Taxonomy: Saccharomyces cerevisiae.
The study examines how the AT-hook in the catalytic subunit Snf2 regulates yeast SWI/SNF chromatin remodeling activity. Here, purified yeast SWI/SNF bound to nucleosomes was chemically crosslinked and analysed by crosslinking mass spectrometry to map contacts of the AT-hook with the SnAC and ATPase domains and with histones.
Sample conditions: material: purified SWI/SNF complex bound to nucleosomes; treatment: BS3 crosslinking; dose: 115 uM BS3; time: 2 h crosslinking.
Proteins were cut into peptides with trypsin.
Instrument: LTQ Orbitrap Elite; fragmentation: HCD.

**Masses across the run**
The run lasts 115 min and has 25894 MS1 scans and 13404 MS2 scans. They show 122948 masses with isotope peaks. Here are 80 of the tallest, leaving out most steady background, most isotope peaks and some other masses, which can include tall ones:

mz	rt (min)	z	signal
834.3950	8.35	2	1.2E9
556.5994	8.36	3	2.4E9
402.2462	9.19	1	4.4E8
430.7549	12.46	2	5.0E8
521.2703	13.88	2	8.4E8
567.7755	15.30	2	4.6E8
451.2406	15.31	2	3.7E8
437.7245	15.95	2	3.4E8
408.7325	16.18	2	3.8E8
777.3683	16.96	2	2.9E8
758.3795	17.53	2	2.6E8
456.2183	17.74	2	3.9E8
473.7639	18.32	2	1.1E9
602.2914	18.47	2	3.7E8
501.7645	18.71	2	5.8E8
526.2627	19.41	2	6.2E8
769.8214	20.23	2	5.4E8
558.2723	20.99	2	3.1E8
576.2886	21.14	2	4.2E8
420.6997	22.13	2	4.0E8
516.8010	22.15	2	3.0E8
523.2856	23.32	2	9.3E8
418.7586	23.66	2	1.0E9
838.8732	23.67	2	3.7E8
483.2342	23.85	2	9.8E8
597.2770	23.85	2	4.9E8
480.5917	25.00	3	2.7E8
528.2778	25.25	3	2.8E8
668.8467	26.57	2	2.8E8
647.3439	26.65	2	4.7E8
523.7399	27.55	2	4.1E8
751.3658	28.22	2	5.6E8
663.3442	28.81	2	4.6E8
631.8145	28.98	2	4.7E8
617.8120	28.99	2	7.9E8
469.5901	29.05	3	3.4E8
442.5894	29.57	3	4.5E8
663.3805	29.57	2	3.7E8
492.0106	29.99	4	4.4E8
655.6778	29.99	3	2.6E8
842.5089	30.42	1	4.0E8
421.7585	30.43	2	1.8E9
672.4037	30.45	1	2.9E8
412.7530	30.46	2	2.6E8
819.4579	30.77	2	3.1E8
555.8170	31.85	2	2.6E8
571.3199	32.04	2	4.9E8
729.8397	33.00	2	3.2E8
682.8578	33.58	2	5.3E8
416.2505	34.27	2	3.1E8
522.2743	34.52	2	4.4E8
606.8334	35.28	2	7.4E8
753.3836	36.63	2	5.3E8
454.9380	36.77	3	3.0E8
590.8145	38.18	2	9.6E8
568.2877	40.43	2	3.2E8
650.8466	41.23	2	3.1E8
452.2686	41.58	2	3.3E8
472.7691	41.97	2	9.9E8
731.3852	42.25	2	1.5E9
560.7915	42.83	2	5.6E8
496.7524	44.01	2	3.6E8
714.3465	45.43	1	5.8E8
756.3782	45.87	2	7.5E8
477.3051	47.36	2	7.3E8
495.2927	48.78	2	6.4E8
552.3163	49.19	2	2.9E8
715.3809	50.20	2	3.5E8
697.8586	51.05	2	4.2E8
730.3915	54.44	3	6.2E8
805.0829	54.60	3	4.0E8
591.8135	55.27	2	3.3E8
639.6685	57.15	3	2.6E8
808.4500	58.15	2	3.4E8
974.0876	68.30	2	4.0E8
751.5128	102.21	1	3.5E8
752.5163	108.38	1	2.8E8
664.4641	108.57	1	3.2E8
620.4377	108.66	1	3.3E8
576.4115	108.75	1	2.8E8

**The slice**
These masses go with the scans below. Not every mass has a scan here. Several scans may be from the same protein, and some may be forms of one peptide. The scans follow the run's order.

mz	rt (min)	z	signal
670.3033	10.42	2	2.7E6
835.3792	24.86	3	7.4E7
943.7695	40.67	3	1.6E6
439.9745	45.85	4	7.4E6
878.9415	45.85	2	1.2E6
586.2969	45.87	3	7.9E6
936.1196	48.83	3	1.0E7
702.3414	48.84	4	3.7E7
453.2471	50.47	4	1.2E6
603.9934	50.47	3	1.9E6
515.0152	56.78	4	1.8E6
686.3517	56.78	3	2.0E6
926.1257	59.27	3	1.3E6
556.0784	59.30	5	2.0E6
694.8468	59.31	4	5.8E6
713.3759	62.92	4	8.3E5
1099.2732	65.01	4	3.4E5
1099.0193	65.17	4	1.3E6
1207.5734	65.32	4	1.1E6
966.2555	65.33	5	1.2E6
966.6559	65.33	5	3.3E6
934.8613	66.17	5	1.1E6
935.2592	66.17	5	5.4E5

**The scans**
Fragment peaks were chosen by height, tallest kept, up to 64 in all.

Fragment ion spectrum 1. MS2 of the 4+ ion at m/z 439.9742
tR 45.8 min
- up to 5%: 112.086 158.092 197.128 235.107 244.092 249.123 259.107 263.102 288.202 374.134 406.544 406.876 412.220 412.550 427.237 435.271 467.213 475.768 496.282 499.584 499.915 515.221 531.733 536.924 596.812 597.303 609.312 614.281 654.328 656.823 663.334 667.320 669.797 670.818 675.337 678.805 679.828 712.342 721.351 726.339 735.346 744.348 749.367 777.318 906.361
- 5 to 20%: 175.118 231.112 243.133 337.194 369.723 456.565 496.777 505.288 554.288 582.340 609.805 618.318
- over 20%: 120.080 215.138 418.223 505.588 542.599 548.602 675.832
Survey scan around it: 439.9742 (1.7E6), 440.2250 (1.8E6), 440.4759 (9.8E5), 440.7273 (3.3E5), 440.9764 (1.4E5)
Candidate: LEFDQDRDRFFLR - near certain
Source protein: SWI/SNF chromatin-remodeling complex subunit SNF5 (SNF5, P18480)
Marked peaks: 505.59 (y11 3+); 548.60 (y12 3+); 418.22 (y9 3+); 675.83 (y10-NH3 2+); 120.08 (imm F); 215.14 (a2); 337.19 (y7 3+); 369.72 (y5 2+); 618.32 (y9-NH3 2+); 175.12 (y1); 456.57 (y10 3+); 582.34 (y4); 554.29 (y8-NH3 2+); 243.13 (b2); 505.29 (y7 2+); 496.78 (y7-NH3 2+); 435.27 (y3); 749.37 (y11-NH3 2+); 496.28 (y7-H2O 2+); 735.35 (b11 2+); 427.24 (y6 2+); 726.34 (b11-H2O 2+); 158.09 (y1-NH3); 235.11 (internal FD-CO); 288.20 (y2); 263.10 (internal FD); 515.22 (internal DQDR); 112.09 (imm R-NH3); 244.09 (internal DQ); 675.34 (y10-H2O 2+)

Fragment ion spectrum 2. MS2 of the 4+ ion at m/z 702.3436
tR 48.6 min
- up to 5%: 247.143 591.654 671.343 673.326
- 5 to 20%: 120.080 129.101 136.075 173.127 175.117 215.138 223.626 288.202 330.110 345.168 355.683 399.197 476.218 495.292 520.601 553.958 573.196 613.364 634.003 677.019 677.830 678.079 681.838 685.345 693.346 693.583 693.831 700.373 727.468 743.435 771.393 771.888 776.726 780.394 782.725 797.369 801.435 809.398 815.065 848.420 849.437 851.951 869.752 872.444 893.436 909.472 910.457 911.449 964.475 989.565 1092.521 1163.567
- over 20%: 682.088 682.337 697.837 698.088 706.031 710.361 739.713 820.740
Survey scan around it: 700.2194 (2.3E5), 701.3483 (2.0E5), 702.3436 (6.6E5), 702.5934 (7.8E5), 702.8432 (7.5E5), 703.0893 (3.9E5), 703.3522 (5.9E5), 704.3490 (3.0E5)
Candidate: QAM[+15.9949]NETSEQLVPIRLEFDQDRDR - very likely
Source protein: SWI/SNF chromatin-remodeling complex subunit SNF5 (SNF5, P18480)
Marked peaks: 698.09 (prec-NH3 4+); 697.84 (prec-H2O 4+); 739.71 (y18 3+); 820.74 (y20 3+); 706.03 (y17 3+); 782.73 (y19 3+); 869.75 (y21 3+); 175.12 (y1); 330.11 (b3-NH3); 780.39 (y12 2+); 771.89 (y12-NH3 2+); 520.60 (y12 3+); 120.08 (imm F); 345.17 (y5 2+); 634.00 (y15 3+); 677.02 (y16 3+); 771.39 (y12-H2O 2+); 573.20 (b5-NH3); 223.63 (y3 2+); 893.44 (y22 3+); 476.22 (y7 2+)

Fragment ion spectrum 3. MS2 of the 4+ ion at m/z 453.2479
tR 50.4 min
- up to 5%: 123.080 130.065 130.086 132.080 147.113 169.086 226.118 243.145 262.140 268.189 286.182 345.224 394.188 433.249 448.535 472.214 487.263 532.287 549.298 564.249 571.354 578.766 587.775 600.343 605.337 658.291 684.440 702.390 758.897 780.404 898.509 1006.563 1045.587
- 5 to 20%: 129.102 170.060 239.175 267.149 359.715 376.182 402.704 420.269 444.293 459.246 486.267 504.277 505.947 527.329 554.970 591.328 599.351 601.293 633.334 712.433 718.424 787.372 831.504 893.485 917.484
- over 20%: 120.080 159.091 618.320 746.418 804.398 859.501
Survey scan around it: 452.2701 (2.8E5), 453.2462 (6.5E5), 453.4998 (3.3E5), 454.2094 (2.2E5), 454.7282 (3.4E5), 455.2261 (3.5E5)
Candidate: FFLRDTLLWNKNDK - near certain
Source protein: SWI/SNF chromatin-remodeling complex subunit SNF5 (SNF5, P18480)
Marked peaks: 120.08 (imm F); 159.09 (imm W); 804.40 (y6); 618.32 (y5); 554.97 (y13 3+); 267.15 (a2); 505.95 (y12 3+); 376.18 (y3); 504.28 (y4); 129.10 (y1-H2O); 787.37 (y6-NH3); 917.48 (y7); 486.27 (y4-H2O); 402.70 (y6 2+); 601.29 (y5-NH3); 893.49 (b7); 459.25 (y7 2+); 147.11 (y1); 130.09 (y1-NH3); 780.40 (b6); 243.15 (internal NK); 472.21 (internal NKND); 1006.56 (b8); 532.29 (internal FLRD); 394.19 (y6-NH3 2+); 262.14 (y2)

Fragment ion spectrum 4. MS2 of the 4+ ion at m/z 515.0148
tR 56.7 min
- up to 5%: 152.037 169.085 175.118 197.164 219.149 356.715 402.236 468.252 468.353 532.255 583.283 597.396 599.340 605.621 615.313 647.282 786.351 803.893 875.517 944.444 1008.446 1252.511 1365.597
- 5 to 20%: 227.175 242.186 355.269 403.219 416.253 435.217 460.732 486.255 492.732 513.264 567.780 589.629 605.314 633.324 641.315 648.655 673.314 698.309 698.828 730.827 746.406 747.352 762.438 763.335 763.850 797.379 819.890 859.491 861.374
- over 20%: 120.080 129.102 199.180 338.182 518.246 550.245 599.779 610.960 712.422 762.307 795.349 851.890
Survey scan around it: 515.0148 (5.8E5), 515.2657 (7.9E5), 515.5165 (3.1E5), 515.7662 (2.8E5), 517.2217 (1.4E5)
Candidate: LIKIEDFVDDM[+15.9949]LRDYR - near certain
Source protein: SWI/SNF chromatin-remodeling complex subunit SNF5 (SNF5, P18480)
Marked peaks: 338.18 (y2); 550.25 (y8 2+); 518.25 (y8-CH4SO 2+); 599.78 (y9 2+); 120.08 (imm F); 851.89 (y13 2+); 199.18 (a2); 712.42 (b6); 795.35 (y12 2+); 610.96 (y14 3+); 567.78 (y9-CH4SO 2+); 819.89 (y13-CH4SO 2+); 859.49 (b7); 492.73 (y7 2+); 673.31 (y10 2+); 435.22 (y6 2+); 486.26 (internal KIED); 641.32 (y10-CH4SO 2+); 648.66 (y15 3+); 730.83 (y11 2+); 460.73 (y7-CH4SO 2+); 698.83 (y11-CH4SO 2+); 403.22 (y6-CH4SO 2+); 242.19 (internal IK); 227.18 (b2); 355.27 (b3); 175.12 (y1); 468.35 (b4); 597.40 (b5); 356.72 (b6 2+); 532.26 (internal DM[+15.9949]LR)

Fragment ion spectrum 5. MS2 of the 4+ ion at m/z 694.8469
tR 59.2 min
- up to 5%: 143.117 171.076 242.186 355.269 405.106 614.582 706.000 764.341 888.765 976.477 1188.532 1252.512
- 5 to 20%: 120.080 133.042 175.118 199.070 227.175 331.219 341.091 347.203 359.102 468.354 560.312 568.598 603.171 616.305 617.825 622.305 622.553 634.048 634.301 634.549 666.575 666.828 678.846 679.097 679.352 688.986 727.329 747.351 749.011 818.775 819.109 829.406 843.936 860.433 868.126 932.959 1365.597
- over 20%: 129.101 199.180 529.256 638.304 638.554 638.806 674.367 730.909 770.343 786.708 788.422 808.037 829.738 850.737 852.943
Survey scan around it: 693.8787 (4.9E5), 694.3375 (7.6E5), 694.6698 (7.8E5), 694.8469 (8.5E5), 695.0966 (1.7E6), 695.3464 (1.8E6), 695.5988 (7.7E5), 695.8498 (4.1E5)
Against scan 4, the neutral mass is about 719.33 Da heavier. The peaks in common include scan 4's b2, b3, b4 and y1. Moved by the same mass, divided by the ion's charge: that scan's y14 3+ to 850.74 (y20 3+ here).
Candidate: LIKIEDFVDDM[+15.9949]LRDYRFEDATR - very likely
Source protein: SWI/SNF chromatin-remodeling complex subunit SNF5 (SNF5, P18480)
Marked peaks: 529.26 (y8 2+); 638.55 (y20 4+ 13C); 808.04 (y19 3+); 638.81 (y20 4+ 13C2); 638.30 (y20 4+); 850.74 (y20 3+); 770.34 (y18 3+); 199.18 (a2); 932.96 (b15-H2O 2+); 860.43 (b14 2+); 120.08 (imm F); 679.10 (prec-CH4SO 4+ 13C); 688.99 (y16 3+); 468.35 (b4); 347.20 (y3); 727.33 (y17 3+); 679.35 (prec-CH4SO 4+ 13C2); 568.60 (y13 3+); 666.83 (y21 4+ 13C); 227.18 (b2); 678.85 (prec-CH4SO 4+); 666.58 (y21 4+); 175.12 (y1); 355.27 (b3)

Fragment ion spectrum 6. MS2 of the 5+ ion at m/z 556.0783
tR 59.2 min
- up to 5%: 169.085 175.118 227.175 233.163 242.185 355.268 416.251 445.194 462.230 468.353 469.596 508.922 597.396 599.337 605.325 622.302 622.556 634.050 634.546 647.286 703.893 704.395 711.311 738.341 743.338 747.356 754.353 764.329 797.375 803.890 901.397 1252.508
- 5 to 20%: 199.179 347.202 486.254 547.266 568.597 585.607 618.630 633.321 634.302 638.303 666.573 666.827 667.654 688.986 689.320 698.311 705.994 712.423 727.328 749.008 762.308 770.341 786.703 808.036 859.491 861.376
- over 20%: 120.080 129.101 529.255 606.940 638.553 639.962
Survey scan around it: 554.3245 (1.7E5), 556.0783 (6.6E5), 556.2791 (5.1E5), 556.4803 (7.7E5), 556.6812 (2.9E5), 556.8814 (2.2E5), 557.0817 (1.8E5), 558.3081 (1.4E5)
Same neutral mass as scan 5, at another charge and at about the same time. Shared peaks include scan 5's y1, y3, y8 2+, y13 3+, y16 3+, y17 3+, y18 3+ and y19 3+.
Candidate: LIKIEDFVDDM[+15.9949]LRDYRFEDATR - near certain
Source protein: SWI/SNF chromatin-remodeling complex subunit SNF5 (SNF5, P18480)
Marked peaks: 529.26 (y8 2+); 606.94 (y14 3+); 639.96 (y15 3+); 120.08 (imm F); 808.04 (y19 3+); 199.18 (a2); 770.34 (y18 3+); 712.42 (b6); 689.32 (y16 3+ 13C); 347.20 (y3); 859.49 (b7); 688.99 (y16 3+); 568.60 (y13 3+); 486.25 (internal KIED); 727.33 (y17 3+); 242.19 (internal IK); 175.12 (y1); 738.34 (y6); 227.18 (b2); 901.40 (y14-NH3 2+); 355.27 (b3); 597.40 (b5); 462.23 (y4); 468.35 (b4)

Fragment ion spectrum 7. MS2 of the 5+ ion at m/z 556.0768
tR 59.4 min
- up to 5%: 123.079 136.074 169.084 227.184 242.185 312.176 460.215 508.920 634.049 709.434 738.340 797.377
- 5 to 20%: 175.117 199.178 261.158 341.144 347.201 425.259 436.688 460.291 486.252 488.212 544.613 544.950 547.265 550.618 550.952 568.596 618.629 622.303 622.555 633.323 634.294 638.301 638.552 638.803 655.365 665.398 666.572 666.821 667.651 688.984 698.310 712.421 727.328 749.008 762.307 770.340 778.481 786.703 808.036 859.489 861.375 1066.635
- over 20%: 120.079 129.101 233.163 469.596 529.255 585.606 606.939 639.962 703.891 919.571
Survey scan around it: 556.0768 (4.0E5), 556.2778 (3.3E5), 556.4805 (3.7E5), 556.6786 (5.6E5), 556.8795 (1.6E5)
The same precursor as scan 6 and at about the same time. The peaks in common include scan 6's y8 2+, y13 3+, y14 3+, y15 3+, y16 3+, y17 3+, y18 3+ and y19 3+.
Candidate: LIKIEDFVDDM[+15.9949]LRDYRFEDATR - near certain
Source protein: SWI/SNF chromatin-remodeling complex subunit SNF5 (SNF5, P18480)
Marked peaks: 529.26 (y8 2+); 606.94 (y14 3+); 120.08 (imm F); 639.96 (y15 3+); 808.04 (y19 3+); 770.34 (y18 3+); 199.18 (a2); 712.42 (b6); 568.60 (y13 3+); 347.20 (y3); 688.98 (y16 3+); 727.33 (y17 3+); 859.49 (b7); 175.12 (y1); 486.25 (internal KIED); 738.34 (y6); 136.07 (imm Y)

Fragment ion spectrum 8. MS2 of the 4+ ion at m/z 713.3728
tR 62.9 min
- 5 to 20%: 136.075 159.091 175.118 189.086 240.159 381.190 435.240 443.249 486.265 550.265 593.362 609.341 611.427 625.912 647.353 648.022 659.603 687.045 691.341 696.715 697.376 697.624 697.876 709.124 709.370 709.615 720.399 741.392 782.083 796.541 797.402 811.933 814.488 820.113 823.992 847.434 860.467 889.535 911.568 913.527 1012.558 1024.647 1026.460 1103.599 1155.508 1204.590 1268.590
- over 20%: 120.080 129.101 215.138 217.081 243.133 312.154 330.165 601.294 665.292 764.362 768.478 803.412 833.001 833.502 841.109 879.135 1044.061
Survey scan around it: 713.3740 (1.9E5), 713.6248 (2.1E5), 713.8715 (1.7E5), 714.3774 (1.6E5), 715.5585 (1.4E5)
Candidate: DTLLWNKNDKLIKIEDFVDDM[+15.9949]LR - near certain
Source protein: SWI/SNF chromatin-remodeling complex subunit SNF5 (SNF5, P18480)
Marked peaks: 665.29 (y5); 312.15 (b3-H2O); 215.14 (internal TL); 803.41 (y19 3+); 764.36 (y6); 841.11 (y20 3+); 120.08 (imm F); 243.13 (internal IE); 601.29 (y5-CH4SO); 1044.06 (b17 2+); 330.17 (b3); 217.08 (b2); 189.09 (a2); 741.39 (y18 3+); 550.27 (y4); 1026.46 (y8); 709.12 (prec-NH3 4+); 697.62 (prec-CH4SO 4+ 13C); 709.37 (prec-NH3 4+ 13C); 1155.51 (y9); 175.12 (y1); 709.62 (prec-NH3 4+ 13C2); 847.43 (y7-CH4SO); 1268.59 (y10); 435.24 (y3); 647.35 (b16 3+); 697.88 (prec-CH4SO 4+ 13C2); 486.27 (y4-CH4SO); 159.09 (imm W); 1204.59 (y10-CH4SO); 443.25 (b4); 697.38 (prec-CH4SO 4+); 811.93 (y13 2+)

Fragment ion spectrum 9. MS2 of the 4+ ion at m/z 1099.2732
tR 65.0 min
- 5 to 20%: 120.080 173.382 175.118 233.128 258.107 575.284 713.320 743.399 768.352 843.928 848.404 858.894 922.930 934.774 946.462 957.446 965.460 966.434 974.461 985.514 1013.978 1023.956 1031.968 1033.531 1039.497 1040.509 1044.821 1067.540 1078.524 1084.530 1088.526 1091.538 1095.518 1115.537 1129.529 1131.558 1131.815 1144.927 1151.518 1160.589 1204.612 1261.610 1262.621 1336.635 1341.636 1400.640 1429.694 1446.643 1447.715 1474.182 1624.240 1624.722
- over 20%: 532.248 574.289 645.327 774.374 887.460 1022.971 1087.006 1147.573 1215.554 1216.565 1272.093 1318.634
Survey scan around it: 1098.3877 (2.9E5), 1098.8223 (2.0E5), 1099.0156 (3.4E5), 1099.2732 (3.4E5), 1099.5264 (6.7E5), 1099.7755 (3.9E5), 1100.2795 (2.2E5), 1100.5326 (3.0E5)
Candidate: FEDATREQHIDTIC[+57.0215]QSIQEQIQEFQGNPYIELNQDR selected as M+1 - very likely or FEDATREQHIDTIC[+57.0215]QSIQEQIQEFQ[+0.9840]GNPYIELNQDR - long shot
The 1 Da shift has two readings: isotope or deamidation.
Source protein: SWI/SNF chromatin-remodeling complex subunit SNF5 (SNF5, P18480)
Marked peaks, taking the likeliest candidate: 1147.57 (y9); 774.37 (y6); 1318.63 (y11); 887.46 (y7); 1272.09 (b21 2+); 1215.55 (b20 2+); 645.33 (y5); 1087.01 (b18 2+); 1022.97 (b17 2+); 532.25 (y4); 574.29 (y9 2+); 1013.98 (b17-H2O 2+); 1400.64 (b23 2+); 120.08 (imm F); 966.43 (b16 2+); 922.93 (b15 2+); 175.12 (y1); 1262.62 (y10 13C); 1261.61 (y10); 1151.52 (b19 2+); 713.32 (b12-H2O 2+); 858.89 (b14 2+); 848.40 (b21 3+); 1044.82 (b26 3+); 1474.18 (b24 2+); 1429.69 (y12-NH3); 258.11 (internal EQ)

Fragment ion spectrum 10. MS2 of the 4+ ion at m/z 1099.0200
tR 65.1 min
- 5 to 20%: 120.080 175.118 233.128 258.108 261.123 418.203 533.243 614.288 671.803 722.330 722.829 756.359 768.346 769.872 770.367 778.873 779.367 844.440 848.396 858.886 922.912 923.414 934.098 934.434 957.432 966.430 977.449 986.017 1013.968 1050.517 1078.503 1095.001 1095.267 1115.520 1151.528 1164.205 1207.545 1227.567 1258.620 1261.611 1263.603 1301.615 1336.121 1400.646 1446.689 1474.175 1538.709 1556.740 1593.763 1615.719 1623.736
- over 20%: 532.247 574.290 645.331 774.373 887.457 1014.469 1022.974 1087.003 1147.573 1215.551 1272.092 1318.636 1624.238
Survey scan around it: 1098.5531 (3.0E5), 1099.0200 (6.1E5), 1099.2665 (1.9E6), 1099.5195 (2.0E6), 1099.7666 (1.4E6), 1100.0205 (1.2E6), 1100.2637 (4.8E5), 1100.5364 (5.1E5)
Candidate: FEDATREQHIDTIC[+57.0215]QSIQEQIQEFQGNPYIELNQDR - near certain
Source protein: SWI/SNF chromatin-remodeling complex subunit SNF5 (SNF5, P18480)
Marked peaks: 1147.57 (y9); 774.37 (y6); 887.46 (y7); 1215.55 (b20 2+); 1318.64 (y11); 574.29 (y9 2+); 645.33 (y5); 532.25 (y4); 1272.09 (b21 2+); 1014.47 (b17-NH3 2+); 1624.24 (b27 2+ 13C); 1087.00 (b18 2+); 1022.97 (b17 2+); 1400.65 (b23 2+); 923.41 (b15 2+ 13C); 1151.53 (b19 2+); 934.43 (b23 3+ 13C); 258.11 (internal EQ); 1050.52 (y8); 1013.97 (b17-H2O 2+); 1336.12 (b22 2+); 957.43 (b16-H2O 2+); 922.91 (b15 2+); 120.08 (imm F); 966.43 (b16 2+); 1261.61 (y10); 261.12 (internal PY); 233.13 (internal PY-CO); 858.89 (b14 2+); 1623.74 (b27 2+); 1538.71 (b13-H2O); 1446.69 (y12); 756.36 (y6-H2O); 175.12 (y1); 418.20 (y3); 848.40 (b21 3+); 1593.76 (y13); 722.83 (b12 2+ 13C); 934.10 (b23 3+); 770.37 (b13-H2O 2+ 13C); 671.80 (b11 2+); 1474.18 (b24 2+); 769.87 (b13-H2O 2+); 778.87 (b13 2+); 722.33 (b12 2+); 1556.74 (b13); 614.29 (b10 2+); 1227.57 (b10); 1301.62 (y11-NH3)

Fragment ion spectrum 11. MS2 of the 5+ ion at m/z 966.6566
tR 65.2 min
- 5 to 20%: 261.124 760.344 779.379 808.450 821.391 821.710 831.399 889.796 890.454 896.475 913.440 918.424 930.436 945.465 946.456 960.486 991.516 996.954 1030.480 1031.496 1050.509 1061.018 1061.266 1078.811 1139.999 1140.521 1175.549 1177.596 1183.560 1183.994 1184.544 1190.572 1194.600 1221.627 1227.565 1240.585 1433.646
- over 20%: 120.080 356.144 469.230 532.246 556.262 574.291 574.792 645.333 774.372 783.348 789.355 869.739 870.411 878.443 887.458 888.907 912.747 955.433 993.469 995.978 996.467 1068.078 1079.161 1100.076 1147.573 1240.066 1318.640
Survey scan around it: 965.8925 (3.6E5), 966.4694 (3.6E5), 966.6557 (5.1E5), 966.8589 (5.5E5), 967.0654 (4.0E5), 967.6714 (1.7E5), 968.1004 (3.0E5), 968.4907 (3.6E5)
Candidate: DYRFEDATREQHIDTIC[+57.0215]QSIQEQIQEFQGNPYIELNQDR selected as M+2 - likely or DYRFEDATREQHIDTIC[+57.0215]QSIQEQ[+0.9840]IQEFQGNPYIELNQDR selected as M+1 - long shot
The 1 Da shift has two readings: isotope or deamidation.
Source protein: SWI/SNF chromatin-remodeling complex subunit SNF5 (SNF5, P18480), if the peptide is right
Marked peaks, taking the likeliest candidate: 1147.57 (y9); 774.37 (y6); 887.46 (y7); 955.43 (b23 3+); 1318.64 (y11); 995.98 (b16 2+); 789.36 (b19 3+); 645.33 (y5); 1240.07 (b20 2+); 120.08 (imm F); 574.79 (y9 2+ 13C); 912.75 (b22 3+); 888.91 (b14 2+); 574.29 (y9 2+); 869.74 (b21 3+); 532.25 (y4); 1227.57 (b30 3+); 831.40 (b13 2+); 930.44 (b15-H2O 2+); 1050.51 (y8); 1078.81 (b26 3+); 760.34 (b18 3+); 261.12 (internal PY); 1140.00 (b18 2+)

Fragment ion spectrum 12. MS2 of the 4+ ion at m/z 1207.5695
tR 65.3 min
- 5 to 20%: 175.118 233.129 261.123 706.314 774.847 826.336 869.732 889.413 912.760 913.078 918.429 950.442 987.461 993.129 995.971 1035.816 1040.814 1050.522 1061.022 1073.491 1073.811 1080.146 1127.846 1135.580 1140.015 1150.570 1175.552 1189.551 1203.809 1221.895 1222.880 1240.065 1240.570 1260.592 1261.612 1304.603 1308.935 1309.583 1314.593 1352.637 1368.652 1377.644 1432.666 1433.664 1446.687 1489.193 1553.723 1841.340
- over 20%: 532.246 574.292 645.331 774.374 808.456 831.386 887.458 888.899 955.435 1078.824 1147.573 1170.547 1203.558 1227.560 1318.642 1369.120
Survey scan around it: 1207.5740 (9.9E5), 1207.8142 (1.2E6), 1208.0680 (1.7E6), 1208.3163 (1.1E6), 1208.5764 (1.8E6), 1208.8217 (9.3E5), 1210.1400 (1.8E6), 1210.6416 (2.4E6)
Against scan 10, this peptide measures about 434.20 Da heavier. The peaks in common include scan 10's y6, y7, y8, y9, y9 2+, y10, y11 and y12. Shifted by that mass, divided by the ion's charge: scan 10's b10 2+ to 831.39 (b13 2+ here), b11 2+ to 888.90 (b14 2+ here), b13 2+ to 995.97 (b16 2+ here), b15 2+ to 1140.02 (b18 2+ here), b17 2+ to 1240.07 (b20 2+ here).
Candidate: DYRFEDATREQHIDTIC[+57.0215]QSIQEQIQEFQGNPYIELNQDR - near certain
Source protein: SWI/SNF chromatin-remodeling complex subunit SNF5 (SNF5, P18480)
Marked peaks: 1147.57 (y9); 774.37 (y6); 574.29 (y9 2+); 887.46 (y7); 1318.64 (y11); 1227.56 (b30 3+); 645.33 (y5); 955.44 (b23 3+); 532.25 (y4); 1078.82 (b26 3+); 831.39 (b13 2+); 888.90 (b14 2+); 1170.55 (b28 3+); 1240.57 (b20 2+ 13C); 1446.69 (y12); 1189.55 (b29 3+); 995.97 (b16 2+); 826.34 (b6); 1050.52 (y8); 993.13 (b24 3+); 1489.19 (b24 2+); 1035.82 (b25 3+); 1127.85 (b27 3+); 1261.61 (y10); 175.12 (y1); 1140.02 (b18 2+); 1240.07 (b20 2+); 774.85 (b12 2+); 233.13 (internal PY-CO); 869.73 (b21 3+); 261.12 (internal PY); 912.76 (b22 3+); 987.46 (b16-NH3 2+); 706.31 (b11 2+); 1432.67 (b23 2+)

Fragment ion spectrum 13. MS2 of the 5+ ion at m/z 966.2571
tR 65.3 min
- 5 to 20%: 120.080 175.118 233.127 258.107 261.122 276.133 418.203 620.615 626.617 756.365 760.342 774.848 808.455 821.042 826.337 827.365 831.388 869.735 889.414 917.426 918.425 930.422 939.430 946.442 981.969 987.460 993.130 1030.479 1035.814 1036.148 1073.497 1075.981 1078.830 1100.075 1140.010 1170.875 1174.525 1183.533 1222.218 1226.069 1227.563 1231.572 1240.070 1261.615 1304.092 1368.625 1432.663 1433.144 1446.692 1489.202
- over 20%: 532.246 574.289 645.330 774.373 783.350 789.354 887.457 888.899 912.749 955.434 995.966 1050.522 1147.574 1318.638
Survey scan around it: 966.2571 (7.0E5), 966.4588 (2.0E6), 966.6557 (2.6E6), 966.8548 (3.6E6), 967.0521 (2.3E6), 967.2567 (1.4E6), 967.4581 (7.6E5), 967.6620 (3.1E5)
The same neutral mass as scan 12, in a different charge state and at about the same time. Shared peaks include scan 12's y6, y7, y8, y9, y9 2+, y10, y11 and y12.
Candidate: DYRFEDATREQHIDTIC[+57.0215]QSIQEQIQEFQGNPYIELNQDR - near certain
Source protein: SWI/SNF chromatin-remodeling complex subunit SNF5 (SNF5, P18480)
Marked peaks: 1147.57 (y9); 774.37 (y6); 887.46 (y7); 995.97 (b16 2+); 955.43 (b23 3+); 574.29 (y9 2+); 532.25 (y4); 645.33 (y5); 1318.64 (y11); 789.35 (b19 3+); 912.75 (b22 3+); 888.90 (b14 2+); 1050.52 (y8); 869.74 (b21 3+); 1240.07 (b20 2+); 1174.53 (b19-H2O 2+); 831.39 (b13 2+); 1036.15 (b25 3+ 13C); 1078.83 (b26 3+); 1227.56 (b30 3+); 1140.01 (b18 2+); 258.11 (internal EQ); 760.34 (b18 3+); 233.13 (internal PY-CO); 120.08 (imm F); 993.13 (b24 3+); 1183.53 (b19 2+); 1261.62 (y10); 826.34 (b6); 774.85 (b12 2+); 1075.98 (b17 2+); 987.46 (b16-NH3 2+); 917.43 (y15-NH3 2+); 261.12 (internal PY); 1304.09 (b21 2+); 626.62 (b15 3+); 175.12 (y1); 1446.69 (y12); 939.43 (b15 2+); 756.37 (y6-H2O); 930.42 (b15-H2O 2+); 1368.63 (b22 2+); 418.20 (y3); 276.13 (internal FQ); 1489.20 (b24 2+); 1035.81 (b25 3+)

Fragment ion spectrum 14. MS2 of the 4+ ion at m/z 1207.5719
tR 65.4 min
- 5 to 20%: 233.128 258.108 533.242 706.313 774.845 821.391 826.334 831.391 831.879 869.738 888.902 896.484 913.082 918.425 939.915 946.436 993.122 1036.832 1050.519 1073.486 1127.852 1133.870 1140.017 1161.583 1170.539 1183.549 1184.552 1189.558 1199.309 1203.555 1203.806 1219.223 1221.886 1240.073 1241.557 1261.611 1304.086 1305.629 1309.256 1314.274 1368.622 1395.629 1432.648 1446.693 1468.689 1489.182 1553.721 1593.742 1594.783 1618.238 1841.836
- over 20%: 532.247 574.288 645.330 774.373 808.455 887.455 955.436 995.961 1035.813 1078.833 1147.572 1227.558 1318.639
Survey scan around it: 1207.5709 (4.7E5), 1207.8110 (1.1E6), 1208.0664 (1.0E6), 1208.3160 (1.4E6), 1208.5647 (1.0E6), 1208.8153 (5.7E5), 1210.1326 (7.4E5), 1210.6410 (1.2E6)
Same neutral mass as scan 13, at another charge and at about the same time. Recurring here: scan 13's y6, y7, y8, y9, y9 2+, y10, y11 and y12.
Candidate: DYRFEDATREQHIDTIC[+57.0215]QSIQEQIQEFQGNPYIELNQDR - near certain
Source protein: SWI/SNF chromatin-remodeling complex subunit SNF5 (SNF5, P18480)
Marked peaks: 1147.57 (y9); 774.37 (y6); 1227.56 (b30 3+); 887.46 (y7); 955.44 (b23 3+); 1078.83 (b26 3+); 1318.64 (y11); 645.33 (y5); 574.29 (y9 2+); 532.25 (y4); 1035.81 (b25 3+); 995.96 (b16 2+); 1050.52 (y8); 1127.85 (b27 3+); 888.90 (b14 2+); 831.39 (b13 2+); 993.12 (b24 3+); 1170.54 (b28 3+); 1432.65 (b23 2+); 1240.07 (b20 2+); 1489.18 (b24 2+); 1446.69 (y12); 1261.61 (y10); 1189.56 (b29 3+); 1368.62 (b22 2+); 1593.74 (y13); 826.33 (b6); 774.85 (b12 2+); 1304.09 (b21 2+); 706.31 (b11 2+); 869.74 (b21 3+); 1140.02 (b18 2+); 1314.27 (b32 3+); 258.11 (internal EQ)

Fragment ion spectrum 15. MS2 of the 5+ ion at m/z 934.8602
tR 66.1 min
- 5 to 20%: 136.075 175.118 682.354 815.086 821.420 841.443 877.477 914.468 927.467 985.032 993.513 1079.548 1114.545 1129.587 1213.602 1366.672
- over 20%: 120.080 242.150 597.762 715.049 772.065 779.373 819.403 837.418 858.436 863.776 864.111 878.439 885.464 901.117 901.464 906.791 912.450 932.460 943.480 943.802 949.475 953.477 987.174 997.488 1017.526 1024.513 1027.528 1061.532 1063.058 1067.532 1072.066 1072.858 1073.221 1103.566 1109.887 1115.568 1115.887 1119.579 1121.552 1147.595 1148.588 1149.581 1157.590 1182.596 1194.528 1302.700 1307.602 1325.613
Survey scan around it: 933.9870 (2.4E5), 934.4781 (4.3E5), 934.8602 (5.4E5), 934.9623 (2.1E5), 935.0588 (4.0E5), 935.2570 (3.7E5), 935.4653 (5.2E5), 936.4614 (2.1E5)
Candidate: EQHIDTIC[+57.0215]QSIQEQIQEFQGNPYIELNQDRLGGDDLRIR selected as M+1 - likely or EQHIDTIC[+57.0215]QSIQEQ[+0.9840]IQEFQGNPYIELNQDRLGGDDLRIR - long shot or EQHIDTIC[+57.0215]QSIQEQIQ[+0.9840]EFQGNPYIELNQDRLGGDDLRIR - long shot
The 1 Da shift has two readings: isotope or deamidation.
Source protein: SWI/SNF chromatin-remodeling complex subunit SNF5 (SNF5, P18480), if the peptide is right
Marked peaks, taking the likeliest candidate: 949.48 (y24 3+); 864.11 (y22 3+ 13C); 715.05 (y18 3+); 1072.07 (y18 2+); 987.17 (y25 3+); 1115.57 (y28 3+); 1157.59 (y20 2+); 906.79 (y23 3+); 863.78 (y22 3+); 819.40 (b7-H2O); 772.07 (y20 3+); 1194.53 (b10-H2O); 837.42 (b7); 242.15 (internal IQ); 120.08 (imm F); 885.46 (y15 2+); 1148.59 (y20-H2O 2+); 1063.06 (y18-H2O 2+); 1307.60 (b11-H2O); 1072.86 (y27 3+); 597.76 (b10-H2O 2+); 1325.61 (b11); 136.08 (imm Y); 175.12 (y1)

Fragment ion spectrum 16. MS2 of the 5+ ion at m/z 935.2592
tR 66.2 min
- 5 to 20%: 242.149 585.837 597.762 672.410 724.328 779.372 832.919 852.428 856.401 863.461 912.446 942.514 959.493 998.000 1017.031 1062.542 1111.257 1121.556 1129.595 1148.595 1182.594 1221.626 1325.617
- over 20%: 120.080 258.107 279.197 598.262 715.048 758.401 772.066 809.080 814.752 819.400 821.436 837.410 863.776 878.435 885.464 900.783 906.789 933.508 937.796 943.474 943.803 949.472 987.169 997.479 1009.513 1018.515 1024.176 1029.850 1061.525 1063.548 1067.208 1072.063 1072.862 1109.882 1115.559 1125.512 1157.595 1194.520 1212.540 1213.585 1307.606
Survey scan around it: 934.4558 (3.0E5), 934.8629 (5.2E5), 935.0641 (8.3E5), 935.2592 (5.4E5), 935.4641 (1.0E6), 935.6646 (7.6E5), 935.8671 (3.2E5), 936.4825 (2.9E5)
Candidate: EQHIDTIC[+57.0215]QSIQEQIQEFQGNPYIELNQDRLGGDDLRIR selected as M+3 - toss-up or EQHIDTIC[+57.0215]QSIQEQIQ[+0.9840]EFQGNPYIELNQDRLGGDDLRIR selected as M+2 - long shot or EQHIDTIC[+57.0215]QSIQEQ[+0.9840]IQEFQGNPYIELNQDRLGGDDLRIR selected as M+2 - long shot or EQHIDTIC[+57.0215]QSIQ[+0.9840]EQIQEFQGNPYIELNQDRLGGDDLRIR selected as M+2 - long shot
The 1 Da shift has two readings: isotope or deamidation.
Source protein: SWI/SNF chromatin-remodeling complex subunit SNF5 (SNF5, P18480)
Marked peaks, taking the likeliest candidate: 949.47 (y24 3+); 863.78 (y22 3+); 1072.06 (y18 2+); 987.17 (y25 3+); 1115.56 (y28 3+); 906.79 (y23 3+); 772.07 (y20 3+); 715.05 (y18 3+); 837.41 (b7); 819.40 (b7-H2O); 258.11 (b2); 1307.61 (b11-H2O); 1125.51 (b9); 1063.55 (y18-NH3 2+); 1157.60 (y20 2+); 1212.54 (b10); 1072.86 (y27 3+); 885.46 (y15 2+); 120.08 (imm F); 279.20 (y4 2+); 598.26 (b10-NH3 2+); 814.75 (y21 3+); 1029.85 (y26 3+); 1194.52 (b10-H2O); 1325.62 (b11); 1148.60 (y20-H2O 2+); 724.33 (b6); 597.76 (b10-H2O 2+); 1221.63 (y21 2+); 242.15 (internal IQ); 585.84 (y10 2+); 672.41 (y5)

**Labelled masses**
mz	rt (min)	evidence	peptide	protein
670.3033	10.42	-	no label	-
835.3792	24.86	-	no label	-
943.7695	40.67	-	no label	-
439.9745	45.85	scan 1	LEFDQDRDRFFLR	SNF5
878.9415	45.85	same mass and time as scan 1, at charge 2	LEFDQDRDRFFLR	SNF5
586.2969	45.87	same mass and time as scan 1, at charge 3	LEFDQDRDRFFLR	SNF5
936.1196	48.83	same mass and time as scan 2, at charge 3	QAM[+15.9949]NETSEQLVPIRLEFDQDRDR	SNF5
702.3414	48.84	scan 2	QAM[+15.9949]NETSEQLVPIRLEFDQDRDR	SNF5
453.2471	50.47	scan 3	FFLRDTLLWNKNDK	SNF5
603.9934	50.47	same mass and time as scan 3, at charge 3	FFLRDTLLWNKNDK	SNF5
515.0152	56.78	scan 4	LIKIEDFVDDM[+15.9949]LRDYR	SNF5
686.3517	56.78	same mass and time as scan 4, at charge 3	LIKIEDFVDDM[+15.9949]LRDYR	SNF5
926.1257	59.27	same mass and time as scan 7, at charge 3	LIKIEDFVDDM[+15.9949]LRDYRFEDATR	SNF5
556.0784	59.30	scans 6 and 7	LIKIEDFVDDM[+15.9949]LRDYRFEDATR	SNF5
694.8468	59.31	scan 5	LIKIEDFVDDM[+15.9949]LRDYRFEDATR	SNF5
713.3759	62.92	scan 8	DTLLWNKNDKLIKIEDFVDDM[+15.9949]LR	SNF5
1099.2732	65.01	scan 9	FEDATREQHIDTIC[+57.0215]QSIQEQIQEFQGNPYIELNQDR selected as M+1	SNF5
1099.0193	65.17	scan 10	FEDATREQHIDTIC[+57.0215]QSIQEQIQEFQGNPYIELNQDR	SNF5
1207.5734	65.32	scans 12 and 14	DYRFEDATREQHIDTIC[+57.0215]QSIQEQIQEFQGNPYIELNQDR	SNF5
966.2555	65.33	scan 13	DYRFEDATREQHIDTIC[+57.0215]QSIQEQIQEFQGNPYIELNQDR	SNF5
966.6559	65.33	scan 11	DYRFEDATREQHIDTIC[+57.0215]QSIQEQIQEFQGNPYIELNQDR selected as M+2 (uncertain)	SNF5, if the peptide is right
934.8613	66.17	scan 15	EQHIDTIC[+57.0215]QSIQEQIQEFQGNPYIELNQDRLGGDDLRIR selected as M+1 (uncertain)	SNF5, if the peptide is right
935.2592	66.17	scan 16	EQHIDTIC[+57.0215]QSIQEQIQEFQGNPYIELNQDRLGGDDLRIR selected as M+3 (uncertain)	SNF5

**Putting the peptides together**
- Scans 1, 2, 3, 4, 5, 6, 7, 8, 9, 10, 12, 13, 14 and 16: 9 peptides of SWI/SNF chromatin-remodeling complex subunit SNF5 (SNF5, P18480). These scans cover residues 448-545 of its 905 residues. Scans 11 and 15 may belong here too.